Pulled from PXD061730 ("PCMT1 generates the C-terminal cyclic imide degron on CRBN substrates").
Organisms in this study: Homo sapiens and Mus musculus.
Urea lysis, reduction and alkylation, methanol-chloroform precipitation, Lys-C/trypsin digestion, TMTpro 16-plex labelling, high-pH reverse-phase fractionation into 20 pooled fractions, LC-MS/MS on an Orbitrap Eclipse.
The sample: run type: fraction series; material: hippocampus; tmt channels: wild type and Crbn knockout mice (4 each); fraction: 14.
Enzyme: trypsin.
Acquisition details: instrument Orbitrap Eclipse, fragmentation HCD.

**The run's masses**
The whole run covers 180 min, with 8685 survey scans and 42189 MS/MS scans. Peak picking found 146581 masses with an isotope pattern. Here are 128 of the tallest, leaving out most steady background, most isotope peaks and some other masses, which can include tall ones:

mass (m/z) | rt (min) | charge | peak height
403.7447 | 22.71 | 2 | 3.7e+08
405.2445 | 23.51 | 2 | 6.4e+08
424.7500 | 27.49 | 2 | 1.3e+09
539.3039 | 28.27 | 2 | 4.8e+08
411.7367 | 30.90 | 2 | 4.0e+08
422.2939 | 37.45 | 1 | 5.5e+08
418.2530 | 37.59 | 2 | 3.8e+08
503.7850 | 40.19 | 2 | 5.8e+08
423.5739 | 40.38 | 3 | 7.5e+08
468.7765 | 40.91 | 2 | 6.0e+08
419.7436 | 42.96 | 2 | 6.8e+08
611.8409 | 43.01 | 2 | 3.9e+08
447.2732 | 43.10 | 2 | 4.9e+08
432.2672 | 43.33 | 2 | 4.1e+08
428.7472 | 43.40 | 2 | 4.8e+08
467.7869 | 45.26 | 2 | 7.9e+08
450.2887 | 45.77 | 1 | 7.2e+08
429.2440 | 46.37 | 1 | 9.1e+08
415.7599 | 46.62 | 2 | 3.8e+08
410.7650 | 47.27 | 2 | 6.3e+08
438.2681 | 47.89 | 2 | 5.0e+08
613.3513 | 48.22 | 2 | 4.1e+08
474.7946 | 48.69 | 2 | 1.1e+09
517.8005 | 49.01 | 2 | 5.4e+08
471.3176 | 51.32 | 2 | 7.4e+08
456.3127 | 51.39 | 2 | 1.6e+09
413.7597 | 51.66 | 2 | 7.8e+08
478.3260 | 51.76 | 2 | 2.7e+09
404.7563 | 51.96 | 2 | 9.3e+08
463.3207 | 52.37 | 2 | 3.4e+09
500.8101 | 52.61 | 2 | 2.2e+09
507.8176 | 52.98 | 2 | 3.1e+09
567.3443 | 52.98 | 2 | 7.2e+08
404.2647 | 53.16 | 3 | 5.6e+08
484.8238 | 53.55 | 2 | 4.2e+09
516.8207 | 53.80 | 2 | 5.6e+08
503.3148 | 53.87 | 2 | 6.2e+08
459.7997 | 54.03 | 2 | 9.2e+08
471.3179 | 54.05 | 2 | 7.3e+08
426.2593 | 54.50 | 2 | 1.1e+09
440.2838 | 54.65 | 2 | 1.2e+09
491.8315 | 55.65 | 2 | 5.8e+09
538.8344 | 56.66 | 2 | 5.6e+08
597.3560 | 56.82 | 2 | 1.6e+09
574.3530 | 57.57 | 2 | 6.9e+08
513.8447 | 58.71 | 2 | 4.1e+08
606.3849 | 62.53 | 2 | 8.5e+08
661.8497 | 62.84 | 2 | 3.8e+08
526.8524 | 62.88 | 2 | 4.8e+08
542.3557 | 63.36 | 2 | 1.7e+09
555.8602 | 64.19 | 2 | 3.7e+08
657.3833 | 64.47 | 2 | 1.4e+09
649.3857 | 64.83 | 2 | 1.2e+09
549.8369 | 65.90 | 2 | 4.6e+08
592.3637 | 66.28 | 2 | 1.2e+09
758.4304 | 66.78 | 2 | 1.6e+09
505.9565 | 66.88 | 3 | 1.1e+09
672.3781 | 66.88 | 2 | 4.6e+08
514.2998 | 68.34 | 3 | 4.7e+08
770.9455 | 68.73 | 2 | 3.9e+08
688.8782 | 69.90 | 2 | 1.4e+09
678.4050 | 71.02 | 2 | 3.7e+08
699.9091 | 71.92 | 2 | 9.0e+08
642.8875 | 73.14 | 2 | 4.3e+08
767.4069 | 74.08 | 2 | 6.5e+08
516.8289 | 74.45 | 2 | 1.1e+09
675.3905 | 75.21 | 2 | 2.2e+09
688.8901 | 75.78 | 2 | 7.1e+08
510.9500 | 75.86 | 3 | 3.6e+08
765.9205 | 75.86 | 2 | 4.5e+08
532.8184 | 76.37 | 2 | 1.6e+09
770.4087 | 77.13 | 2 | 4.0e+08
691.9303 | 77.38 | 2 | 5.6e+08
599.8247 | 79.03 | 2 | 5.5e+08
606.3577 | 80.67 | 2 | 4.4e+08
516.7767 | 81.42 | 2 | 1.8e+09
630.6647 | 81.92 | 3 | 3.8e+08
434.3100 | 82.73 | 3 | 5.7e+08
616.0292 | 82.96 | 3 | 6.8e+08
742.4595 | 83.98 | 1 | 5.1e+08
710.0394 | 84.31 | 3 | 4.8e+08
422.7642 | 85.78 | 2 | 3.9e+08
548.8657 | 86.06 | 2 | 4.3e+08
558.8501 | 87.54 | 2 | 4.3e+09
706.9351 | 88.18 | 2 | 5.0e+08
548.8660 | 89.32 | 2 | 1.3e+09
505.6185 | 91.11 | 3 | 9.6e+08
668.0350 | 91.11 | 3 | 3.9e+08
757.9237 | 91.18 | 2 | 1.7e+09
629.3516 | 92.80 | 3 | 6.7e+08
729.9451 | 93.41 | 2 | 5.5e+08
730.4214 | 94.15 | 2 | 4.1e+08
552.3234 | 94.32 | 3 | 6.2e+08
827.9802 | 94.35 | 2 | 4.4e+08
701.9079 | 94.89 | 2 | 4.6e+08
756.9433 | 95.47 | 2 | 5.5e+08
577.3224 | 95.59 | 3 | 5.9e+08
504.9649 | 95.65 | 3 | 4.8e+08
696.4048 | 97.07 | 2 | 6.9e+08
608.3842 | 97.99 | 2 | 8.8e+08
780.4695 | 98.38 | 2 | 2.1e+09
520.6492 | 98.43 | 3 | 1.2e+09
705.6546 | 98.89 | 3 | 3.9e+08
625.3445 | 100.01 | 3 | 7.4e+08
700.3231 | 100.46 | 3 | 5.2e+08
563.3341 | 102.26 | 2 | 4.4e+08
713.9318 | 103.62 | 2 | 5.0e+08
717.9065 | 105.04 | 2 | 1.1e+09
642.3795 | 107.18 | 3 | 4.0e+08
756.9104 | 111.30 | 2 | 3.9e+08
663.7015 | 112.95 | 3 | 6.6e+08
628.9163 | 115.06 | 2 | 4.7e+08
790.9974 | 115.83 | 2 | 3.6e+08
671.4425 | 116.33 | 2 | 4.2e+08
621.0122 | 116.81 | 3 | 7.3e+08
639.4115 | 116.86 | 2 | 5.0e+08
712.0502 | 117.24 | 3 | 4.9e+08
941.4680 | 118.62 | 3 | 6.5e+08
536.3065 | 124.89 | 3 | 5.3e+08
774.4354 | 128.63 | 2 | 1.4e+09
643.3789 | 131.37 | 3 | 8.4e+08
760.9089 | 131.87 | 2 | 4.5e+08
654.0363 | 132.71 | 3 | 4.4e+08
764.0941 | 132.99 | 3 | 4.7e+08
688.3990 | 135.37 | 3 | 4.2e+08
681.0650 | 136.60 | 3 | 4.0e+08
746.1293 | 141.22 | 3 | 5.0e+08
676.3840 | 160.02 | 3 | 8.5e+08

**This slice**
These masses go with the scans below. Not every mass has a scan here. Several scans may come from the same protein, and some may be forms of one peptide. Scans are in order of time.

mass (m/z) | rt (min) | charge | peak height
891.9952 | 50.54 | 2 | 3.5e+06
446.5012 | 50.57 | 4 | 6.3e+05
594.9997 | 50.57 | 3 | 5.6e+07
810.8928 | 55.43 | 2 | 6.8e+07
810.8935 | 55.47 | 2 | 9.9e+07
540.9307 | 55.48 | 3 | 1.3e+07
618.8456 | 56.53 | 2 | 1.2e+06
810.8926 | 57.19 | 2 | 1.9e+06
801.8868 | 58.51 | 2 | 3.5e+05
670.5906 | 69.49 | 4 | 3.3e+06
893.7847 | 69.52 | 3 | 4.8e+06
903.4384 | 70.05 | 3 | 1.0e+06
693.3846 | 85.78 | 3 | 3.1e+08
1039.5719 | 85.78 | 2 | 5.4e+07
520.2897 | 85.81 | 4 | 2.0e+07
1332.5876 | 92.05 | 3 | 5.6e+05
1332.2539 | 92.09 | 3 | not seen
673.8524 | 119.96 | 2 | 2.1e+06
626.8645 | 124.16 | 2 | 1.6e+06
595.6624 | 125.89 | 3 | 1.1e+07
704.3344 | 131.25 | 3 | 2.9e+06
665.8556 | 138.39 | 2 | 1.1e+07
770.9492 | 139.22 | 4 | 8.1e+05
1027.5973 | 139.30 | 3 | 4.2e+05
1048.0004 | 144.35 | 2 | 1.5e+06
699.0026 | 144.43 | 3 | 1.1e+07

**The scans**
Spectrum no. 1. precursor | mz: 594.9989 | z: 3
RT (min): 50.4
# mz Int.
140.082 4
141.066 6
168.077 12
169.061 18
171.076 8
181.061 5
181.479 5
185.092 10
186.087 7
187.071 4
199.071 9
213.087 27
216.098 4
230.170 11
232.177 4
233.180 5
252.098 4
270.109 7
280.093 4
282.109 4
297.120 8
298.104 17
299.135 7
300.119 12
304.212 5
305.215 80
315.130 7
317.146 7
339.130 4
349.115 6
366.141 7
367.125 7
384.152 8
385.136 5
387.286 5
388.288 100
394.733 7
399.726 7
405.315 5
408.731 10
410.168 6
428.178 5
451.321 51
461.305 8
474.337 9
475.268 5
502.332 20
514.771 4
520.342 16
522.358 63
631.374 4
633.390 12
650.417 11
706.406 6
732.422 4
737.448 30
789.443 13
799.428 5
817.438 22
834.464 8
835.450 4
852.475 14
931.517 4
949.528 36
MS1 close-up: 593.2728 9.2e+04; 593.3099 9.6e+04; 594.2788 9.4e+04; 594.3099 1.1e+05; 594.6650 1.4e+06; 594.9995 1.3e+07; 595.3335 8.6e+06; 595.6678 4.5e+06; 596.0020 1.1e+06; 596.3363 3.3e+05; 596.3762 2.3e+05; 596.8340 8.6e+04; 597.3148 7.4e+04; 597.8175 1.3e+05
Interpreted peaks: b2-H2O at 168.077, b2-NH3 at 169.061, PD-CO internal at 185.092, b2 at 186.087, GE internal at 187.071, PD internal at 213.087, SQ internal at 216.098, PDS-H2O internal at 282.109, b3-H2O at 297.120, b3-NH3 at 298.104, PDS internal at 300.119, tag ion at 305.215, b3 at 315.130, b4-H2O at 384.152, b4-NH3 at 385.136, b5-H2O 2+ at 408.731, PDSQ internal at 428.178, y1 at 451.321, y6 2+ at 475.268, SK(tmtpro)-H2O internal at 502.332, b7-H2O 2+ at 514.771, SK(tmtpro) internal at 520.342, y2 at 522.358, y3-NH3 at 633.390, y3 at 650.417, GESK(tmtpro) internal at 706.406, SK(tmtpro)PD internal at 732.422, y4 at 737.448, b5-NH3 at 817.438, b5 at 834.464, y5-NH3 at 835.450, y5 at 852.475, b6 at 931.517, y6 at 949.528
Best candidate: QGESK(tmtpro)PDSQAK(tmtpro)
Assignment confidence: secure
Source protein: Transcription elongation factor A protein-like 5 (Tceal5, Q8CCT4) (or a close relative)

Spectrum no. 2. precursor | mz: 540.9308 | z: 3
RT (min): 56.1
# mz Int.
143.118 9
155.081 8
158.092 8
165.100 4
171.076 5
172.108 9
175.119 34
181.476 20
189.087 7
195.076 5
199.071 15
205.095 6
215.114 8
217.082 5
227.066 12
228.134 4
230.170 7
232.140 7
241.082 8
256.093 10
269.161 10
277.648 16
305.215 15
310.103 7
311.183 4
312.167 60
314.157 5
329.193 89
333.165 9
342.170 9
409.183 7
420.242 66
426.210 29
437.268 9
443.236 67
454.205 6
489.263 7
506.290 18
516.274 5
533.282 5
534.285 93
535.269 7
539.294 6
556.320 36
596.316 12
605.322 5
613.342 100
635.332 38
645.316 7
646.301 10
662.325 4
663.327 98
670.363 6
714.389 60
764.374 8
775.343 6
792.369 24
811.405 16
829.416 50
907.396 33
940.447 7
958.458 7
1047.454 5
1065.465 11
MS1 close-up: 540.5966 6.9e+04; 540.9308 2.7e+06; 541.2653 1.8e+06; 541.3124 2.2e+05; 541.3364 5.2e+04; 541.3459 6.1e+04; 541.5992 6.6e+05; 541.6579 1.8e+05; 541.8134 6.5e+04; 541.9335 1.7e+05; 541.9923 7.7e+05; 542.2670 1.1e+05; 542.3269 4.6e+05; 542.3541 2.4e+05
Interpreted peaks: PG internal at 155.081, y1-NH3 at 158.092, y3 2+ at 165.100, y1 at 175.119, DT-CO internal at 189.087, DT-H2O internal at 199.071, y2-NH3 at 215.114, DT internal at 217.082, LN internal at 228.134, y2 at 232.140, tag ion at 305.215, y3-H2O at 311.183, y3-NH3 at 312.167, y3 at 329.193, b1 at 420.242, y4-NH3 at 426.210, y4 at 443.236, a2 at 506.290, b2-H2O at 516.274, b2 at 534.285, y5-NH3 at 539.294, y5 at 556.320, y6-NH3 at 596.316, y6 at 613.342, a3 at 635.332, b3-H2O at 645.316, b3-NH3 at 646.301, b3 at 663.327, y7 at 714.389, a4 at 764.374, b4-NH3 at 775.343, b4 at 792.369, y8-H2O at 811.405, y8 at 829.416, b5 at 907.396, y9-H2O at 940.447, y9 at 958.458, b7-H2O at 1047.454, b7 at 1065.465
Best candidate: (tmtpro)-DNEEDTGLNPGR
Assignment confidence: secure
Source protein: Receptor-type tyrosine-protein phosphatase zeta (Ptprz1, B9EKR1)

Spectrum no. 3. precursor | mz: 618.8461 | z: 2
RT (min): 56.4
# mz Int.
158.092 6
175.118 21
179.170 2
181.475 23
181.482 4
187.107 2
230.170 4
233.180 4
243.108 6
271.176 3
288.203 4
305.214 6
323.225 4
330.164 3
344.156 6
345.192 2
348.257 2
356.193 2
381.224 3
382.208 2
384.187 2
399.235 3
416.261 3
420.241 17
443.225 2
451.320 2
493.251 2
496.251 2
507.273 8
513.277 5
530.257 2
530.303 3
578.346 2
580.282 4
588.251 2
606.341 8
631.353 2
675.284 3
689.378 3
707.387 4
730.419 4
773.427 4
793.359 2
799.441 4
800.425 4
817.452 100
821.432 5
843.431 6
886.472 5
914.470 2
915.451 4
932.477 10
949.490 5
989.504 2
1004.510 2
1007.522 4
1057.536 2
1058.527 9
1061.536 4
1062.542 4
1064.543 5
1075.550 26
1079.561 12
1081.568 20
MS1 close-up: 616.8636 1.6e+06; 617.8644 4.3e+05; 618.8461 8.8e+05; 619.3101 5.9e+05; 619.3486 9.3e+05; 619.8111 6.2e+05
Interpreted peaks: y1-NH3 at 158.092, y1 at 175.118, SV internal at 187.107, NQ internal at 243.108, y2-NH3 at 271.176, y2 at 288.203, tag ion at 305.214, TNQ internal at 344.156, NQI internal at 356.193, y3-NH3 at 399.235, y3 at 416.261, b1 at 420.241, VTNQ internal at 443.225, b2 at 507.273, y4-NH3 at 513.277, y4 at 530.303, a3 at 578.346, b3 at 606.341, y5 at 631.353, b4-H2O at 689.378, b4 at 707.387, y6 at 730.419, y7-H2O at 799.441, y7-NH3 at 800.425, y7 at 817.452, b5 at 821.432, b6 at 949.490
Best candidate: (tmtpro)-DSVTNQIR
Assignment confidence: secure
Source protein: Receptor-type tyrosine-protein phosphatase zeta (Ptprz1, B9EKR1)

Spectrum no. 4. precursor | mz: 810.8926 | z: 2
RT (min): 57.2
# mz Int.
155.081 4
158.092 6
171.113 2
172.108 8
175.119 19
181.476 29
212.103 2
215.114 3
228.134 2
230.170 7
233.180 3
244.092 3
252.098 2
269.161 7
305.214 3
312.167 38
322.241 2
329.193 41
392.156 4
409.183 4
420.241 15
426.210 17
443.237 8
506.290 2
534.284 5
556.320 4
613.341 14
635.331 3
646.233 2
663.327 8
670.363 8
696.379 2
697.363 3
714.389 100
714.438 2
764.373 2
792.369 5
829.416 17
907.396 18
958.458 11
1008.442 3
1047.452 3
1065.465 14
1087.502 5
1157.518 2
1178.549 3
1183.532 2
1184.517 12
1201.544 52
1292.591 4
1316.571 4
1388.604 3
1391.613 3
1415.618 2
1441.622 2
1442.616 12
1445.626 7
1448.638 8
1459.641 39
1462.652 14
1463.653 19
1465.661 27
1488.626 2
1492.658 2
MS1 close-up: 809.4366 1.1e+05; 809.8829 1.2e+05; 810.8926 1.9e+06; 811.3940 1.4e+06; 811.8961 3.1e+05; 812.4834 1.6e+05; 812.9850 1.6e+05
Same neutral mass as scan 2, at another charge. Shared peaks include scan 2's y1, y3, y4, y5, y6, y7, y8 and y9.
Interpreted peaks: PG internal at 155.081, y1-NH3 at 158.092, GL internal at 171.113, y1 at 175.119, NP internal at 212.103, y2-NH3 at 215.114, LN internal at 228.134, NE internal at 244.092, tag ion at 305.214, y3-NH3 at 312.167, y3 at 329.193, b1 at 420.241, y4-NH3 at 426.210, y4 at 443.237, a2 at 506.290, b2 at 534.284, y5 at 556.320, y6 at 613.341, a3 at 635.331, b3 at 663.327, y7-H2O at 696.379, y7-NH3 at 697.363, y7 at 714.389, a4 at 764.373, b4 at 792.369, y8 at 829.416, b5 at 907.396, y9 at 958.458, b6 at 1008.442, b7-H2O at 1047.452, b7 at 1065.465, y10 at 1087.502, b8 at 1178.549, y11-H2O at 1183.532, y11-NH3 at 1184.517, y11 at 1201.544, b9 at 1292.591
Best candidate: (tmtpro)-DNEEDTGLNPGR
Assignment confidence: secure
Source protein: Receptor-type tyrosine-protein phosphatase zeta (Ptprz1, B9EKR1)

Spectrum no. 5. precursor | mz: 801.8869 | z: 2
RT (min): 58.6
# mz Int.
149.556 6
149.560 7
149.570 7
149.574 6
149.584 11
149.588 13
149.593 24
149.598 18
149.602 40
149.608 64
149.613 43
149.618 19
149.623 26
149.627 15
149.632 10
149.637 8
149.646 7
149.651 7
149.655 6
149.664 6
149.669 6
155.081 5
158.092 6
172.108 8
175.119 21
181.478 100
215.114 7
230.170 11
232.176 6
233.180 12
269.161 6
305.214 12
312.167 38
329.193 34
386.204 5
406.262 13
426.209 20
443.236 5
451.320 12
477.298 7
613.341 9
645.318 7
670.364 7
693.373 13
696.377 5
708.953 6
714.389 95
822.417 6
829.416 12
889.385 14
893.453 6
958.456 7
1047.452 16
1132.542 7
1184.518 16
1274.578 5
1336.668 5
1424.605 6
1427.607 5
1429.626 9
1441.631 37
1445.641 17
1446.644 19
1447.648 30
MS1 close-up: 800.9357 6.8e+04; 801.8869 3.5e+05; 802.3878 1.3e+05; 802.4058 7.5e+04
Against scan 2, this peptide measures about 18.01 Da lighter. Recurring here: that scan's y1, y3, y4, y6, y7, y8 and y9. Moved by the same mass: that scan's b3 to 645.318, b5 to 889.385, b7 to 1047.452.
Interpreted peaks: y1-NH3 at 158.092, y1 at 175.119, y2-NH3 at 215.114, tag ion at 305.214, y3-NH3 at 312.167, y3 at 329.193, TGLN internal at 386.204, y4-NH3 at 426.209, y4 at 443.236, y6 at 613.341, b3 at 645.318, y7-H2O at 696.377, y7 at 714.389, y8 at 829.416, b5 at 889.385, y9 at 958.456, b7 at 1047.452, y11-NH3 at 1184.518, b9 at 1274.578
Best candidate: (tmtpro)-D(-h2o)NEEDTGLNPGR
Assignment confidence: probable
Source protein: Receptor-type tyrosine-protein phosphatase zeta (Ptprz1, B9EKR1)

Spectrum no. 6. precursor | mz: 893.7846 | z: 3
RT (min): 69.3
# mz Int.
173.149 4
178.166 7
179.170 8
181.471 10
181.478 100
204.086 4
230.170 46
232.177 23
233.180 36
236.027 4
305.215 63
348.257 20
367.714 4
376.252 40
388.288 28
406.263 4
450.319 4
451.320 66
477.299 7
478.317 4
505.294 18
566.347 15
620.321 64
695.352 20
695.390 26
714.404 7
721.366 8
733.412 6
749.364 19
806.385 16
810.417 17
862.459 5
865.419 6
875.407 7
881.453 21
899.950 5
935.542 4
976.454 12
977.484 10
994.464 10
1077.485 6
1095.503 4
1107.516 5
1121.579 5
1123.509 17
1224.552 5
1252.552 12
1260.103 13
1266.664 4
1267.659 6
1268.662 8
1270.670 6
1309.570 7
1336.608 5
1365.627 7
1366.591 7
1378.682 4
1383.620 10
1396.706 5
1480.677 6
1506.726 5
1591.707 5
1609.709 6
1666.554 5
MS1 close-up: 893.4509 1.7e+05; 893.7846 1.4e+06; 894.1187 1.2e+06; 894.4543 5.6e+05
Interpreted peaks: tag ion at 305.215, a1 at 348.257, b1 at 376.252, y1 at 451.320, a2 at 477.299, b2 at 505.294, y2 at 566.347, b3 at 620.321, y3 at 695.390, y8 2+ at 714.404, a4 at 721.366, b4 at 749.364, b5 at 806.385, y4 at 810.417, b6-H2O at 875.407, y5 at 881.453, b12 2+ at 899.950, b7-H2O at 976.454, b7 at 994.464, b8 at 1123.509, a9 at 1224.552, b9 at 1252.552, b10 at 1309.570, b11 at 1366.591
Best candidate: (tmtpro)-AEDEGSTEEGGK(tmtpro)ADEDK(tmtpro)
Assignment confidence: secure
Source protein: Transcription elongation factor A protein-like 5 (Tceal5, Q8CCT4)

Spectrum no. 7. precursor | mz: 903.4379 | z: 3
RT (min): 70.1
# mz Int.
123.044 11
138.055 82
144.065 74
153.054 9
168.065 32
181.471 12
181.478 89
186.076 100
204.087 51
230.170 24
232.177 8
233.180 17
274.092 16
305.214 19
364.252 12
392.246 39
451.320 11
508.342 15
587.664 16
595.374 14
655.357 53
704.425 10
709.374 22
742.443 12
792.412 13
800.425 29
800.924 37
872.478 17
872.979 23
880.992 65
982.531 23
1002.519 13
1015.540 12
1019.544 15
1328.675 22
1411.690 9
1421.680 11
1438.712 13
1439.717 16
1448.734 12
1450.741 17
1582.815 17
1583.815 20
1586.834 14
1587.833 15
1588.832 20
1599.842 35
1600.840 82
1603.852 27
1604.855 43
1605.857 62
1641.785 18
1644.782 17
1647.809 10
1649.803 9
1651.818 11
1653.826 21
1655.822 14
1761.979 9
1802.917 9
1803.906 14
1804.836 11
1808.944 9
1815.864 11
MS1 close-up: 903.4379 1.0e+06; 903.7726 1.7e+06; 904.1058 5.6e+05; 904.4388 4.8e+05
Interpreted peaks: ox HexNAc fragment at 138.055, ox HexNAc fragment at 144.065, ox HexNAc-2H2O at 168.065, ox HexNAc-H2O at 186.076, ox HexNAc at 204.087, ox NeuAc-H2O at 274.092, tag ion at 305.214, a1 at 364.252, b1 at 392.246, y1 at 451.320, y2 at 508.342, Y0 3+ at 587.664, y3 at 595.374, Y1 3+ at 655.357, y4 at 742.443, Y0 2+ at 880.992, Y1 2+ at 982.531, b7-NH3 at 1002.519, y7 at 1015.540, b7 at 1019.544
Best candidate: (tmtpro)-SPTRGSEFSGK(tmtpro) + O-linked sugar of composition HexNAc1Hex1NeuAc2 (+947.323 Da) (site open)
Assignment confidence: probable
Source protein: Receptor-type tyrosine-protein phosphatase zeta (Ptprz1, B9EKR1)

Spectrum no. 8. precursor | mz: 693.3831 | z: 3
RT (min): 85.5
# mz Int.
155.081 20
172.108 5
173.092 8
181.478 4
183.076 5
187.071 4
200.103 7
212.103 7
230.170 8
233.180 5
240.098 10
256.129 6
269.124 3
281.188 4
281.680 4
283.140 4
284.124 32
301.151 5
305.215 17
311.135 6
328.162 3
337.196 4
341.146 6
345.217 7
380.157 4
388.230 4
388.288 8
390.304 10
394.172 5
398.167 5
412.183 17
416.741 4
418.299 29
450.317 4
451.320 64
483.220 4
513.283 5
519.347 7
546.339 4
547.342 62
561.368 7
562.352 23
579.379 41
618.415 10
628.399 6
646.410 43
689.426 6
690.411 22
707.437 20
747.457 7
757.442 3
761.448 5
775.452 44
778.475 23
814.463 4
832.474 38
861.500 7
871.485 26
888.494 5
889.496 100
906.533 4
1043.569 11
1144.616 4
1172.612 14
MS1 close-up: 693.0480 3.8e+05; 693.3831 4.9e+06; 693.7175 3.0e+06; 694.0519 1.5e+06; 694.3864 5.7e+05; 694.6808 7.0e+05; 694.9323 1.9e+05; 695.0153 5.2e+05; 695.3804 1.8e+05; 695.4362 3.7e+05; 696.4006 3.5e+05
Interpreted peaks: GP internal at 155.081, QA-CO internal at 172.108, EG internal at 187.071, QA internal at 200.103, GGP internal at 212.103, GGPG internal at 269.124, y2-NH3 2+ at 281.680, PGE internal at 284.124, tag ion at 305.215, QAQ internal at 328.162, EGGP internal at 341.146, a1 at 390.304, PGEQ internal at 412.183, b1 at 418.299, y1 at 451.320, PGEQA internal at 483.220, a2 at 519.347, b2 at 547.342, y2-H2O at 561.368, y2-NH3 at 562.352, y2 at 579.379, a3 at 618.415, b3-H2O at 628.399, b3 at 646.410, y3-H2O at 689.426, y3-NH3 at 690.411, y3 at 707.437, a4 at 747.457, b4-H2O at 757.442, y4-NH3 at 761.448, b4 at 775.452, y4 at 778.475, b5-H2O at 814.463, b5 at 832.474, a6 at 861.500, b6-H2O at 871.485, b6 at 889.496, y5 at 906.533, b8 at 1043.569, a9 at 1144.616, b9 at 1172.612
Best candidate: (tmtpro)-LEVEGGPGEQAQQK(tmtpro)
Assignment confidence: secure
Source protein: Transcription elongation factor A protein-like 5 (Tceal5, Q8CCT4)

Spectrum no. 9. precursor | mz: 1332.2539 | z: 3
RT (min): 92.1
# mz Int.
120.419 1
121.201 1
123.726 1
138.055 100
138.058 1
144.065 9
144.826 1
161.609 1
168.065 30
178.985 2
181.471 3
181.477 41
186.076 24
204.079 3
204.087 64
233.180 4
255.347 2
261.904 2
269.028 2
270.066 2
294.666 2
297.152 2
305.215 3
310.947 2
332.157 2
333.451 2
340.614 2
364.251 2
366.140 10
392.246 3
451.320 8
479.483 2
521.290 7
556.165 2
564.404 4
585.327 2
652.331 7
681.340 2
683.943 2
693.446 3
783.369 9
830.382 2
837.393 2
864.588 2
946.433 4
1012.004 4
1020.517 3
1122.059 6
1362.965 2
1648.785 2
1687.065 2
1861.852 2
Interpreted peaks: ox HexNAc fragment at 138.055, ox HexNAc fragment at 144.065, ox HexNAc-2H2O at 168.065, ox HexNAc-H2O at 186.076, ox HexNAc at 204.087, tag ion at 305.215, a1 at 364.251, ox HexHexNAc at 366.140, b1 at 392.246, y1 at 451.320, b2 at 521.290, y2 at 564.404, b3 at 652.331, y3 at 693.446, b4 at 783.369, b5 at 946.433, Y0 2+ at 1020.517, Y1 2+ at 1122.059, y11 at 1648.785
Best candidate: (tmtpro)-SEMMYGNETELK(tmtpro) with an N-glycan of about 1955 Da, composition not settled
Assignment confidence: probable
Source protein: Receptor-type tyrosine-protein phosphatase zeta (Ptprz1, B9EKR1)

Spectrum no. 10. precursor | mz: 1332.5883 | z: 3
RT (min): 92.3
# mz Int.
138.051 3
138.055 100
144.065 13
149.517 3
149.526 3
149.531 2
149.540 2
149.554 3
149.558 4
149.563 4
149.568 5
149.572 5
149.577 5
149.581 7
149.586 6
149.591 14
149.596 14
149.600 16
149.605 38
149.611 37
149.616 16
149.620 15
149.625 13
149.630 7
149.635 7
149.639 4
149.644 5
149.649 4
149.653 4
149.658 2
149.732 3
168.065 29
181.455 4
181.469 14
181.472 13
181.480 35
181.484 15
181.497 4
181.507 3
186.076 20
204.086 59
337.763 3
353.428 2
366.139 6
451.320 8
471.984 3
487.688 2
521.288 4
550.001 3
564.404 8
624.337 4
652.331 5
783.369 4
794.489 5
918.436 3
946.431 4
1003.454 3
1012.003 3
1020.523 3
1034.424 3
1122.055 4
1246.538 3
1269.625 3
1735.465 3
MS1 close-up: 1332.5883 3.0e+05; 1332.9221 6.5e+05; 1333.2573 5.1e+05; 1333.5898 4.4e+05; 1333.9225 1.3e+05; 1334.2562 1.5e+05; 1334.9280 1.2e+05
Interpreted peaks: ox HexNAc fragment at 138.055, ox HexNAc fragment at 144.065, ox HexNAc-2H2O at 168.065, ox HexNAc-H2O at 186.076, ox HexNAc at 204.086, ox HexHexNAc at 366.139, y1 at 451.320, b2 at 521.288, y2 at 564.404, a3 at 624.337, b3 at 652.331, b4 at 783.369, y4 at 794.489, a5 at 918.436, b5 at 946.431, b6 at 1003.454, Y0 2+ at 1020.523, Y1 2+ at 1122.055, b8 at 1246.538
Best candidate: (tmtpro)-SEMMYGNETELK(tmtpro) plus an N-glycan near 1956 Da; its composition is open
Assignment confidence: probable
Source protein: Receptor-type tyrosine-protein phosphatase zeta (Ptprz1, B9EKR1)

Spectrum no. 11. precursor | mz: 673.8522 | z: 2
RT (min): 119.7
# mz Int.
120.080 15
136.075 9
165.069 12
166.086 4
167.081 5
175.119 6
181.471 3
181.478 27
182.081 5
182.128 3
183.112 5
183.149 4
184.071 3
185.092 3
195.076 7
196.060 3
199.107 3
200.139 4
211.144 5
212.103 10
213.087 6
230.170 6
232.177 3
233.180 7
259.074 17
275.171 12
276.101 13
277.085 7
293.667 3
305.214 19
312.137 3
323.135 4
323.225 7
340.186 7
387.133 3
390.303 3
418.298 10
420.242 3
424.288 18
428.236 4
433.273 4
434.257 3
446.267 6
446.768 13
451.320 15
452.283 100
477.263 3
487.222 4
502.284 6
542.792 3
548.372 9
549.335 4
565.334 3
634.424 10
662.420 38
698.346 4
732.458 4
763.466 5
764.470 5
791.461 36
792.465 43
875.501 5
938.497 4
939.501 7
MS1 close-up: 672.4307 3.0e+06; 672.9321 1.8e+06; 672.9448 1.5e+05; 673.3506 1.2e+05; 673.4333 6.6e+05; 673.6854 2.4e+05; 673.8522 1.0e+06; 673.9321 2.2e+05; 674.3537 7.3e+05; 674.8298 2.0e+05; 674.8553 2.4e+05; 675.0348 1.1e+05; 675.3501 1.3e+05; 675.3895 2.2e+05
Interpreted peaks: immonium F at 120.080, immonium Y at 136.075, y1 at 182.081, tag ion at 305.214, PLE internal at 340.186, a1 at 424.288, b1 at 452.283, PLEM(ox) internal at 487.222, b2 at 549.335, a3 at 634.424, b3 at 662.420, a4 at 763.466, b4 at 791.461, b5 at 938.497
Best candidate: (tmtpro)-FPLEM(ox)QVY
Assignment confidence: secure
Source protein: Receptor-type tyrosine-protein phosphatase zeta (Ptprz1, B9EKR1)

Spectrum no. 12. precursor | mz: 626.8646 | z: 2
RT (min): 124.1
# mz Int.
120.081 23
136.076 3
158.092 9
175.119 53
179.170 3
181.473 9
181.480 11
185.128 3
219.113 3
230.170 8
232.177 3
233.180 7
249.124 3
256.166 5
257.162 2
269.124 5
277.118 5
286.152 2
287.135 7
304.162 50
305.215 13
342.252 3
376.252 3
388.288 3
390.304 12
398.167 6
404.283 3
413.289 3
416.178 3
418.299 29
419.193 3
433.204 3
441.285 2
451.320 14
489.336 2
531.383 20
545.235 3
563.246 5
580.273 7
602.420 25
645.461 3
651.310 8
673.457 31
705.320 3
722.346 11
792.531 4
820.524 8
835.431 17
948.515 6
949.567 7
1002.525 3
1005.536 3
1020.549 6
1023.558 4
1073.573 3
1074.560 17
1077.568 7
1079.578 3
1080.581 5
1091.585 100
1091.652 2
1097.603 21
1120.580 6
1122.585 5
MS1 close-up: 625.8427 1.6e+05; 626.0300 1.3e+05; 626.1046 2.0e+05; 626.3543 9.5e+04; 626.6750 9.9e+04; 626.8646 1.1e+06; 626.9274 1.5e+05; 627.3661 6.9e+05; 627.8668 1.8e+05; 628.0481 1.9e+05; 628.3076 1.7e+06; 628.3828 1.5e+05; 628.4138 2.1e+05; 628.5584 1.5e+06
Interpreted peaks: immonium F at 120.081, y1-NH3 at 158.092, y1 at 175.119, LA internal at 185.128, AF internal at 219.113, FE-CO internal at 249.124, LAA internal at 256.166, FE internal at 277.118, y2-H2O at 286.152, y2-NH3 at 287.135, y2 at 304.162, tag ion at 305.215, a1 at 390.304, y3-NH3 at 416.178, b1 at 418.299, AAFE internal at 419.193, y3 at 433.204, b2 at 531.383, y4-NH3 at 563.246, y4 at 580.273, b3 at 602.420, a4 at 645.461, y5 at 651.310, b4 at 673.457, y6-NH3 at 705.320, y6 at 722.346, a5 at 792.531, b5 at 820.524, y7 at 835.431, b6 at 949.567
Best candidate: (tmtpro)-LLAAFEER
Assignment confidence: secure
Source protein: Chromobox protein homolog 8 (Cbx8, Q9QXV1)

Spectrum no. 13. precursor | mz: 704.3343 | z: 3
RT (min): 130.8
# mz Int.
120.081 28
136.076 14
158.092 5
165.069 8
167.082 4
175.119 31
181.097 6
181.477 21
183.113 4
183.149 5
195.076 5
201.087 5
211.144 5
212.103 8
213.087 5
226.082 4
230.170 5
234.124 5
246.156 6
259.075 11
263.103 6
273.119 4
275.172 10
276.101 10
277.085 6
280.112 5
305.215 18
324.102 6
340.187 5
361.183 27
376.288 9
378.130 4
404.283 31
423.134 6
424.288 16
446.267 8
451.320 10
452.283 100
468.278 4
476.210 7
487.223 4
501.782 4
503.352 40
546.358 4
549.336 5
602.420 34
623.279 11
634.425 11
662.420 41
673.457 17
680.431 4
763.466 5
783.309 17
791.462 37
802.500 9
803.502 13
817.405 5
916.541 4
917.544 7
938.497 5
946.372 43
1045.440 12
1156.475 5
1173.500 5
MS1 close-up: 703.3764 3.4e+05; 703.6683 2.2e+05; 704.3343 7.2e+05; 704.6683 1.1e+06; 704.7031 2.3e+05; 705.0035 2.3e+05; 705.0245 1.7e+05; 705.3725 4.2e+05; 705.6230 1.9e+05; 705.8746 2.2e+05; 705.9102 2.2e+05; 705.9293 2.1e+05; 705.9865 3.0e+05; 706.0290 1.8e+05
Against scan 11, the neutral mass is about 764.29 Da heavier. Shared peaks include that scan's b1, b2, b3, b4 and b5. Shifted by that mass: that scan's y1 to 946.372 (y7 here).
Interpreted peaks: immonium F at 120.081, immonium Y at 136.076, y1-NH3 at 158.092, y1 at 175.119, y3 2+ at 181.097, PL-CO internal at 183.149, PL internal at 211.144, EM(ox)-H2O internal at 259.075, FD internal at 263.103, y2-NH3 at 273.119, M(ox)Q internal at 276.101, EM(ox) internal at 277.085, tag ion at 305.215, YC(cam) internal at 324.102, PLE internal at 340.187, y3 at 361.183, C(cam)FD internal at 423.134, a1 at 424.288, b1 at 452.283, y4 at 476.210, PLEM(ox) internal at 487.223, b2 at 549.336, y5 at 623.279, a3 at 634.425, b3 at 662.420, a4 at 763.466, y6 at 783.309, b4 at 791.462, b5 at 938.497, y7 at 946.372, y8 at 1045.440, y9-NH3 at 1156.475, y9 at 1173.500
Best candidate: (tmtpro)-FPLEM(ox)QVYC(cam)FDADR
Assignment confidence: secure
Source protein: Receptor-type tyrosine-protein phosphatase zeta (Ptprz1, B9EKR1)

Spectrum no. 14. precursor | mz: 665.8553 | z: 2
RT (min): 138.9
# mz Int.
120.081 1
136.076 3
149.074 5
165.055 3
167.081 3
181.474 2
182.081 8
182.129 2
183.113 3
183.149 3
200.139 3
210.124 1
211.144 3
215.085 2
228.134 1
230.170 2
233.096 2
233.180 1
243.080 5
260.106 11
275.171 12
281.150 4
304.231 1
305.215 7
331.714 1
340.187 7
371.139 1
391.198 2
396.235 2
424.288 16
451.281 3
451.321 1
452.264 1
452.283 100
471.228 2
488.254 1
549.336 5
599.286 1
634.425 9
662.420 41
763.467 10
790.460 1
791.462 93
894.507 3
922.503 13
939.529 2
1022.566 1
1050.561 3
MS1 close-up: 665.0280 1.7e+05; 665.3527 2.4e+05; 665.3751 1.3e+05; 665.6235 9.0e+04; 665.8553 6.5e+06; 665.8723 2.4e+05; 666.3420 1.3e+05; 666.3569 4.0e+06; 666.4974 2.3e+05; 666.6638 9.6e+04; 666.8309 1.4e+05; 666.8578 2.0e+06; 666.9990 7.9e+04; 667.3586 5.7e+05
Against scan 11, this peptide measures about 15.99 Da lighter. Shared peaks include scan 11's b1, b2, b3, b4 and y1. Moved by the same mass: scan 11's b5 to 922.503.
Interpreted peaks: immonium F at 120.081, immonium Y at 136.076, y1 at 182.081, PL-CO internal at 183.149, QV-CO internal at 200.139, PL internal at 211.144, QV internal at 228.134, MQ internal at 260.106, y2 at 281.150, tag ion at 305.215, PLE internal at 340.187, y3-H2O at 391.198, a1 at 424.288, b1 at 452.283, PLEM internal at 471.228, b2 at 549.336, PLEMQ internal at 599.286, a3 at 634.425, b3 at 662.420, a4 at 763.467, b4 at 791.462, a5 at 894.507, b5 at 922.503, a6 at 1022.566, b6 at 1050.561
Best candidate: (tmtpro)-FPLEMQVY
Assignment confidence: secure
Source protein: Receptor-type tyrosine-protein phosphatase zeta (Ptprz1, B9EKR1)

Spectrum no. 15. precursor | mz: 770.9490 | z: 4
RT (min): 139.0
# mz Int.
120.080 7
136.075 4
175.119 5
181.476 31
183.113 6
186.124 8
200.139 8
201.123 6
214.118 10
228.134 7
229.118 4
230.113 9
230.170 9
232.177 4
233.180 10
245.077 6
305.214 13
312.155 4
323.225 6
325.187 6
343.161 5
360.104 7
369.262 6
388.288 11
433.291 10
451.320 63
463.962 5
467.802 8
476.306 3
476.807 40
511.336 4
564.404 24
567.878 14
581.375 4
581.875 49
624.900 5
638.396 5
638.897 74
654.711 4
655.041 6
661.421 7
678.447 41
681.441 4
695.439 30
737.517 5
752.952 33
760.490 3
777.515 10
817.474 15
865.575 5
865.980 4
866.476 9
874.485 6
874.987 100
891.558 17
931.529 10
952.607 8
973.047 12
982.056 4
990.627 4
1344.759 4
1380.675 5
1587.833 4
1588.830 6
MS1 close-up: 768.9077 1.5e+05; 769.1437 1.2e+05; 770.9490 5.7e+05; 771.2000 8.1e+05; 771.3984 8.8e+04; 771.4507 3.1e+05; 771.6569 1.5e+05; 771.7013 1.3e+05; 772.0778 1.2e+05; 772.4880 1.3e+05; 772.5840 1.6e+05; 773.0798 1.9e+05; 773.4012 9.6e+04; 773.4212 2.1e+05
Interpreted peaks: VN-CO internal at 186.124, IN-CO internal at 200.139, ID-CO internal at 201.123, VN internal at 214.118, IN internal at 228.134, ID internal at 229.118, TQ internal at 230.113, DE internal at 245.077, tag ion at 305.214, PIN internal at 325.187, NID internal at 343.161, DED internal at 360.104, b1 2+ at 369.262, b2 2+ at 433.291, y1 at 451.320, b3-H2O 2+ at 467.802, b3 2+ at 476.807, y2 at 564.404, b5 2+ at 581.875, b6 2+ at 638.897, y3-NH3 at 661.421, y3 at 678.447, b7 2+ at 695.439, b1 at 737.517, b8 2+ at 752.952, y4-NH3 at 760.490, y4 at 777.515, b9 2+ at 817.474, b2 at 865.575, b10-H2O 2+ at 865.980, b10-NH3 2+ at 866.476, b10 2+ at 874.987, y5 at 891.558, b11 2+ at 931.529, b3 at 952.607, b12-H2O 2+ at 973.047, b12 2+ at 982.056, y6 at 990.627
Best candidate: (tmtpro)-K(tmtpro)QSPINIDEDLTQVNVNLK(tmtpro)
Assignment confidence: secure
Source protein: Receptor-type tyrosine-protein phosphatase zeta (Ptprz1, B9EKR1)

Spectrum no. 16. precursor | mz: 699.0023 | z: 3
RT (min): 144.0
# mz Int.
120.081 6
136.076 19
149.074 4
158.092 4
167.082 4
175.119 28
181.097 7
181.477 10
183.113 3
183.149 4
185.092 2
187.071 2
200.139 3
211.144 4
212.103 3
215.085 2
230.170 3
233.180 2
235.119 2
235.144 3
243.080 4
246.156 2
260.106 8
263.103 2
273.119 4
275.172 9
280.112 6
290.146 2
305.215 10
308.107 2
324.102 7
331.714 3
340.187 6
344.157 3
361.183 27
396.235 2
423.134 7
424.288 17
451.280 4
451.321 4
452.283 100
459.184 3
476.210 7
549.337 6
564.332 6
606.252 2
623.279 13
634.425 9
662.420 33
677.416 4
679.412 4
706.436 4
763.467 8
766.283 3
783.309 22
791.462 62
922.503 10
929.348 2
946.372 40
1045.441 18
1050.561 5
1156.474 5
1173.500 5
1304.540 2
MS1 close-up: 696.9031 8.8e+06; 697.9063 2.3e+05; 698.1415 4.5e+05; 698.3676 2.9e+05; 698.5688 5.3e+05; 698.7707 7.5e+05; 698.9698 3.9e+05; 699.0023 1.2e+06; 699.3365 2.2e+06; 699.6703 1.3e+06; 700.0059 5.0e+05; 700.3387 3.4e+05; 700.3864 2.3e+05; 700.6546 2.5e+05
Relative to scan 13, the neutral mass is about 16.00 Da lighter. Recurring here: scan 13's y3, y3 2+, y4, y5, y6, y7, y8 and y9. Moved by the same mass: scan 13's b5 to 922.503.
Interpreted peaks: immonium F at 120.081, immonium Y at 136.076, y1-NH3 at 158.092, y1 at 175.119, y3 2+ at 181.097, PL-CO internal at 183.149, DA internal at 187.071, PL internal at 211.144, MQ internal at 260.106, FD internal at 263.103, y2-NH3 at 273.119, C(cam)F-CO internal at 280.112, y2 at 290.146, tag ion at 305.215, C(cam)F internal at 308.107, YC(cam) internal at 324.102, PLE internal at 340.187, y3-NH3 at 344.157, y3 at 361.183, C(cam)FD internal at 423.134, a1 at 424.288, b1 at 452.283, y4-NH3 at 459.184, y4 at 476.210, b2 at 549.337, y5-NH3 at 606.252, y5 at 623.279, a3 at 634.425, b3 at 662.420, a4 at 763.467, y6-NH3 at 766.283, y6 at 783.309, b4 at 791.462, b5 at 922.503, y7-NH3 at 929.348, y7 at 946.372, y8 at 1045.441, b6 at 1050.561, y9-NH3 at 1156.474, y9 at 1173.500, y10 at 1304.540
Best candidate: (tmtpro)-FPLEMQVYC(cam)FDADR
Assignment confidence: secure
Source protein: Receptor-type tyrosine-protein phosphatase zeta (Ptprz1, B9EKR1)

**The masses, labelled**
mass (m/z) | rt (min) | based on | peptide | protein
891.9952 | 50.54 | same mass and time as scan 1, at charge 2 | QGESK(tmtpro)PDSQAK(tmtpro) | Tceal5 (or a close relative)
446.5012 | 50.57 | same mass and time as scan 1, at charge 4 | QGESK(tmtpro)PDSQAK(tmtpro) | Tceal5 (or a close relative)
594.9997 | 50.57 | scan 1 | QGESK(tmtpro)PDSQAK(tmtpro) | Tceal5 (or a close relative)
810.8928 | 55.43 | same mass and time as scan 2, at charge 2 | (tmtpro)-DNEEDTGLNPGR | Ptprz1
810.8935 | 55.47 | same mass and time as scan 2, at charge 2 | (tmtpro)-DNEEDTGLNPGR | Ptprz1
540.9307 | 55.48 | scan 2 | (tmtpro)-DNEEDTGLNPGR | Ptprz1
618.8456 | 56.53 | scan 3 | (tmtpro)-DSVTNQIR | Ptprz1
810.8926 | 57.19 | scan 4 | (tmtpro)-DNEEDTGLNPGR | Ptprz1
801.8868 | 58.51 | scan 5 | (tmtpro)-D(-h2o)NEEDTGLNPGR | Ptprz1
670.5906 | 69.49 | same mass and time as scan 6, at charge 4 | (tmtpro)-AEDEGSTEEGGK(tmtpro)ADEDK(tmtpro) | Tceal5
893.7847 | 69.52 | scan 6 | (tmtpro)-AEDEGSTEEGGK(tmtpro)ADEDK(tmtpro) | Tceal5
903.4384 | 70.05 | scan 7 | (tmtpro)-SPTRGSEFSGK(tmtpro) + O-linked sugar of composition HexNAc1Hex1NeuAc2 (+947.323 Da) (site open) | Ptprz1
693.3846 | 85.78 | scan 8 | (tmtpro)-LEVEGGPGEQAQQK(tmtpro) | Tceal5
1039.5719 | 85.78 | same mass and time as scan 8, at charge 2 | (tmtpro)-LEVEGGPGEQAQQK(tmtpro) | Tceal5
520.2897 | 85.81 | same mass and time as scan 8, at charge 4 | (tmtpro)-LEVEGGPGEQAQQK(tmtpro) | Tceal5
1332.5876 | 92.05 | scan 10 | (tmtpro)-SEMMYGNETELK(tmtpro), glycosylated (about 1956 Da of glycan, composition uncertain) | Ptprz1
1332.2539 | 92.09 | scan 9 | (tmtpro)-SEMMYGNETELK(tmtpro) carrying about 1955 Da of N-glycan of unsettled composition | Ptprz1
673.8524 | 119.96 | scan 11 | (tmtpro)-FPLEM(ox)QVY | Ptprz1
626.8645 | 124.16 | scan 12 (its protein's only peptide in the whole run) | (tmtpro)-LLAAFEER | Cbx8 (rests on one peptide)
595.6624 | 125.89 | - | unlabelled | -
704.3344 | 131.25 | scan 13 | (tmtpro)-FPLEM(ox)QVYC(cam)FDADR | Ptprz1
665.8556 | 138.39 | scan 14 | (tmtpro)-FPLEMQVY | Ptprz1
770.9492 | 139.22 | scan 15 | (tmtpro)-K(tmtpro)QSPINIDEDLTQVNVNLK(tmtpro) | Ptprz1
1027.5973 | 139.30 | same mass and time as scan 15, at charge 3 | (tmtpro)-K(tmtpro)QSPINIDEDLTQVNVNLK(tmtpro) | Ptprz1
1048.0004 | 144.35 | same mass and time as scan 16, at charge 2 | (tmtpro)-FPLEMQVYC(cam)FDADR | Ptprz1
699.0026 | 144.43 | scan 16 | (tmtpro)-FPLEMQVYC(cam)FDADR | Ptprz1

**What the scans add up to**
- Scans 1, 6 and 8: 3 peptides of Transcription elongation factor A protein-like 5 (Tceal5, Q8CCT4). These scans cover residues 18-34, 47-60 and 78-88 of its 200 residues. 1 of the peptides could also come from a close relative.
- Scans 2, 3, 4, 5, 7, 9, 10, 11, 13, 14, 15 and 16: 7 peptides of Receptor-type tyrosine-protein phosphatase zeta (Ptprz1, B9EKR1). These scans cover residues 60-78, 149-162, 436-455, 482-492 and 1052-1063 of its 2312 residues.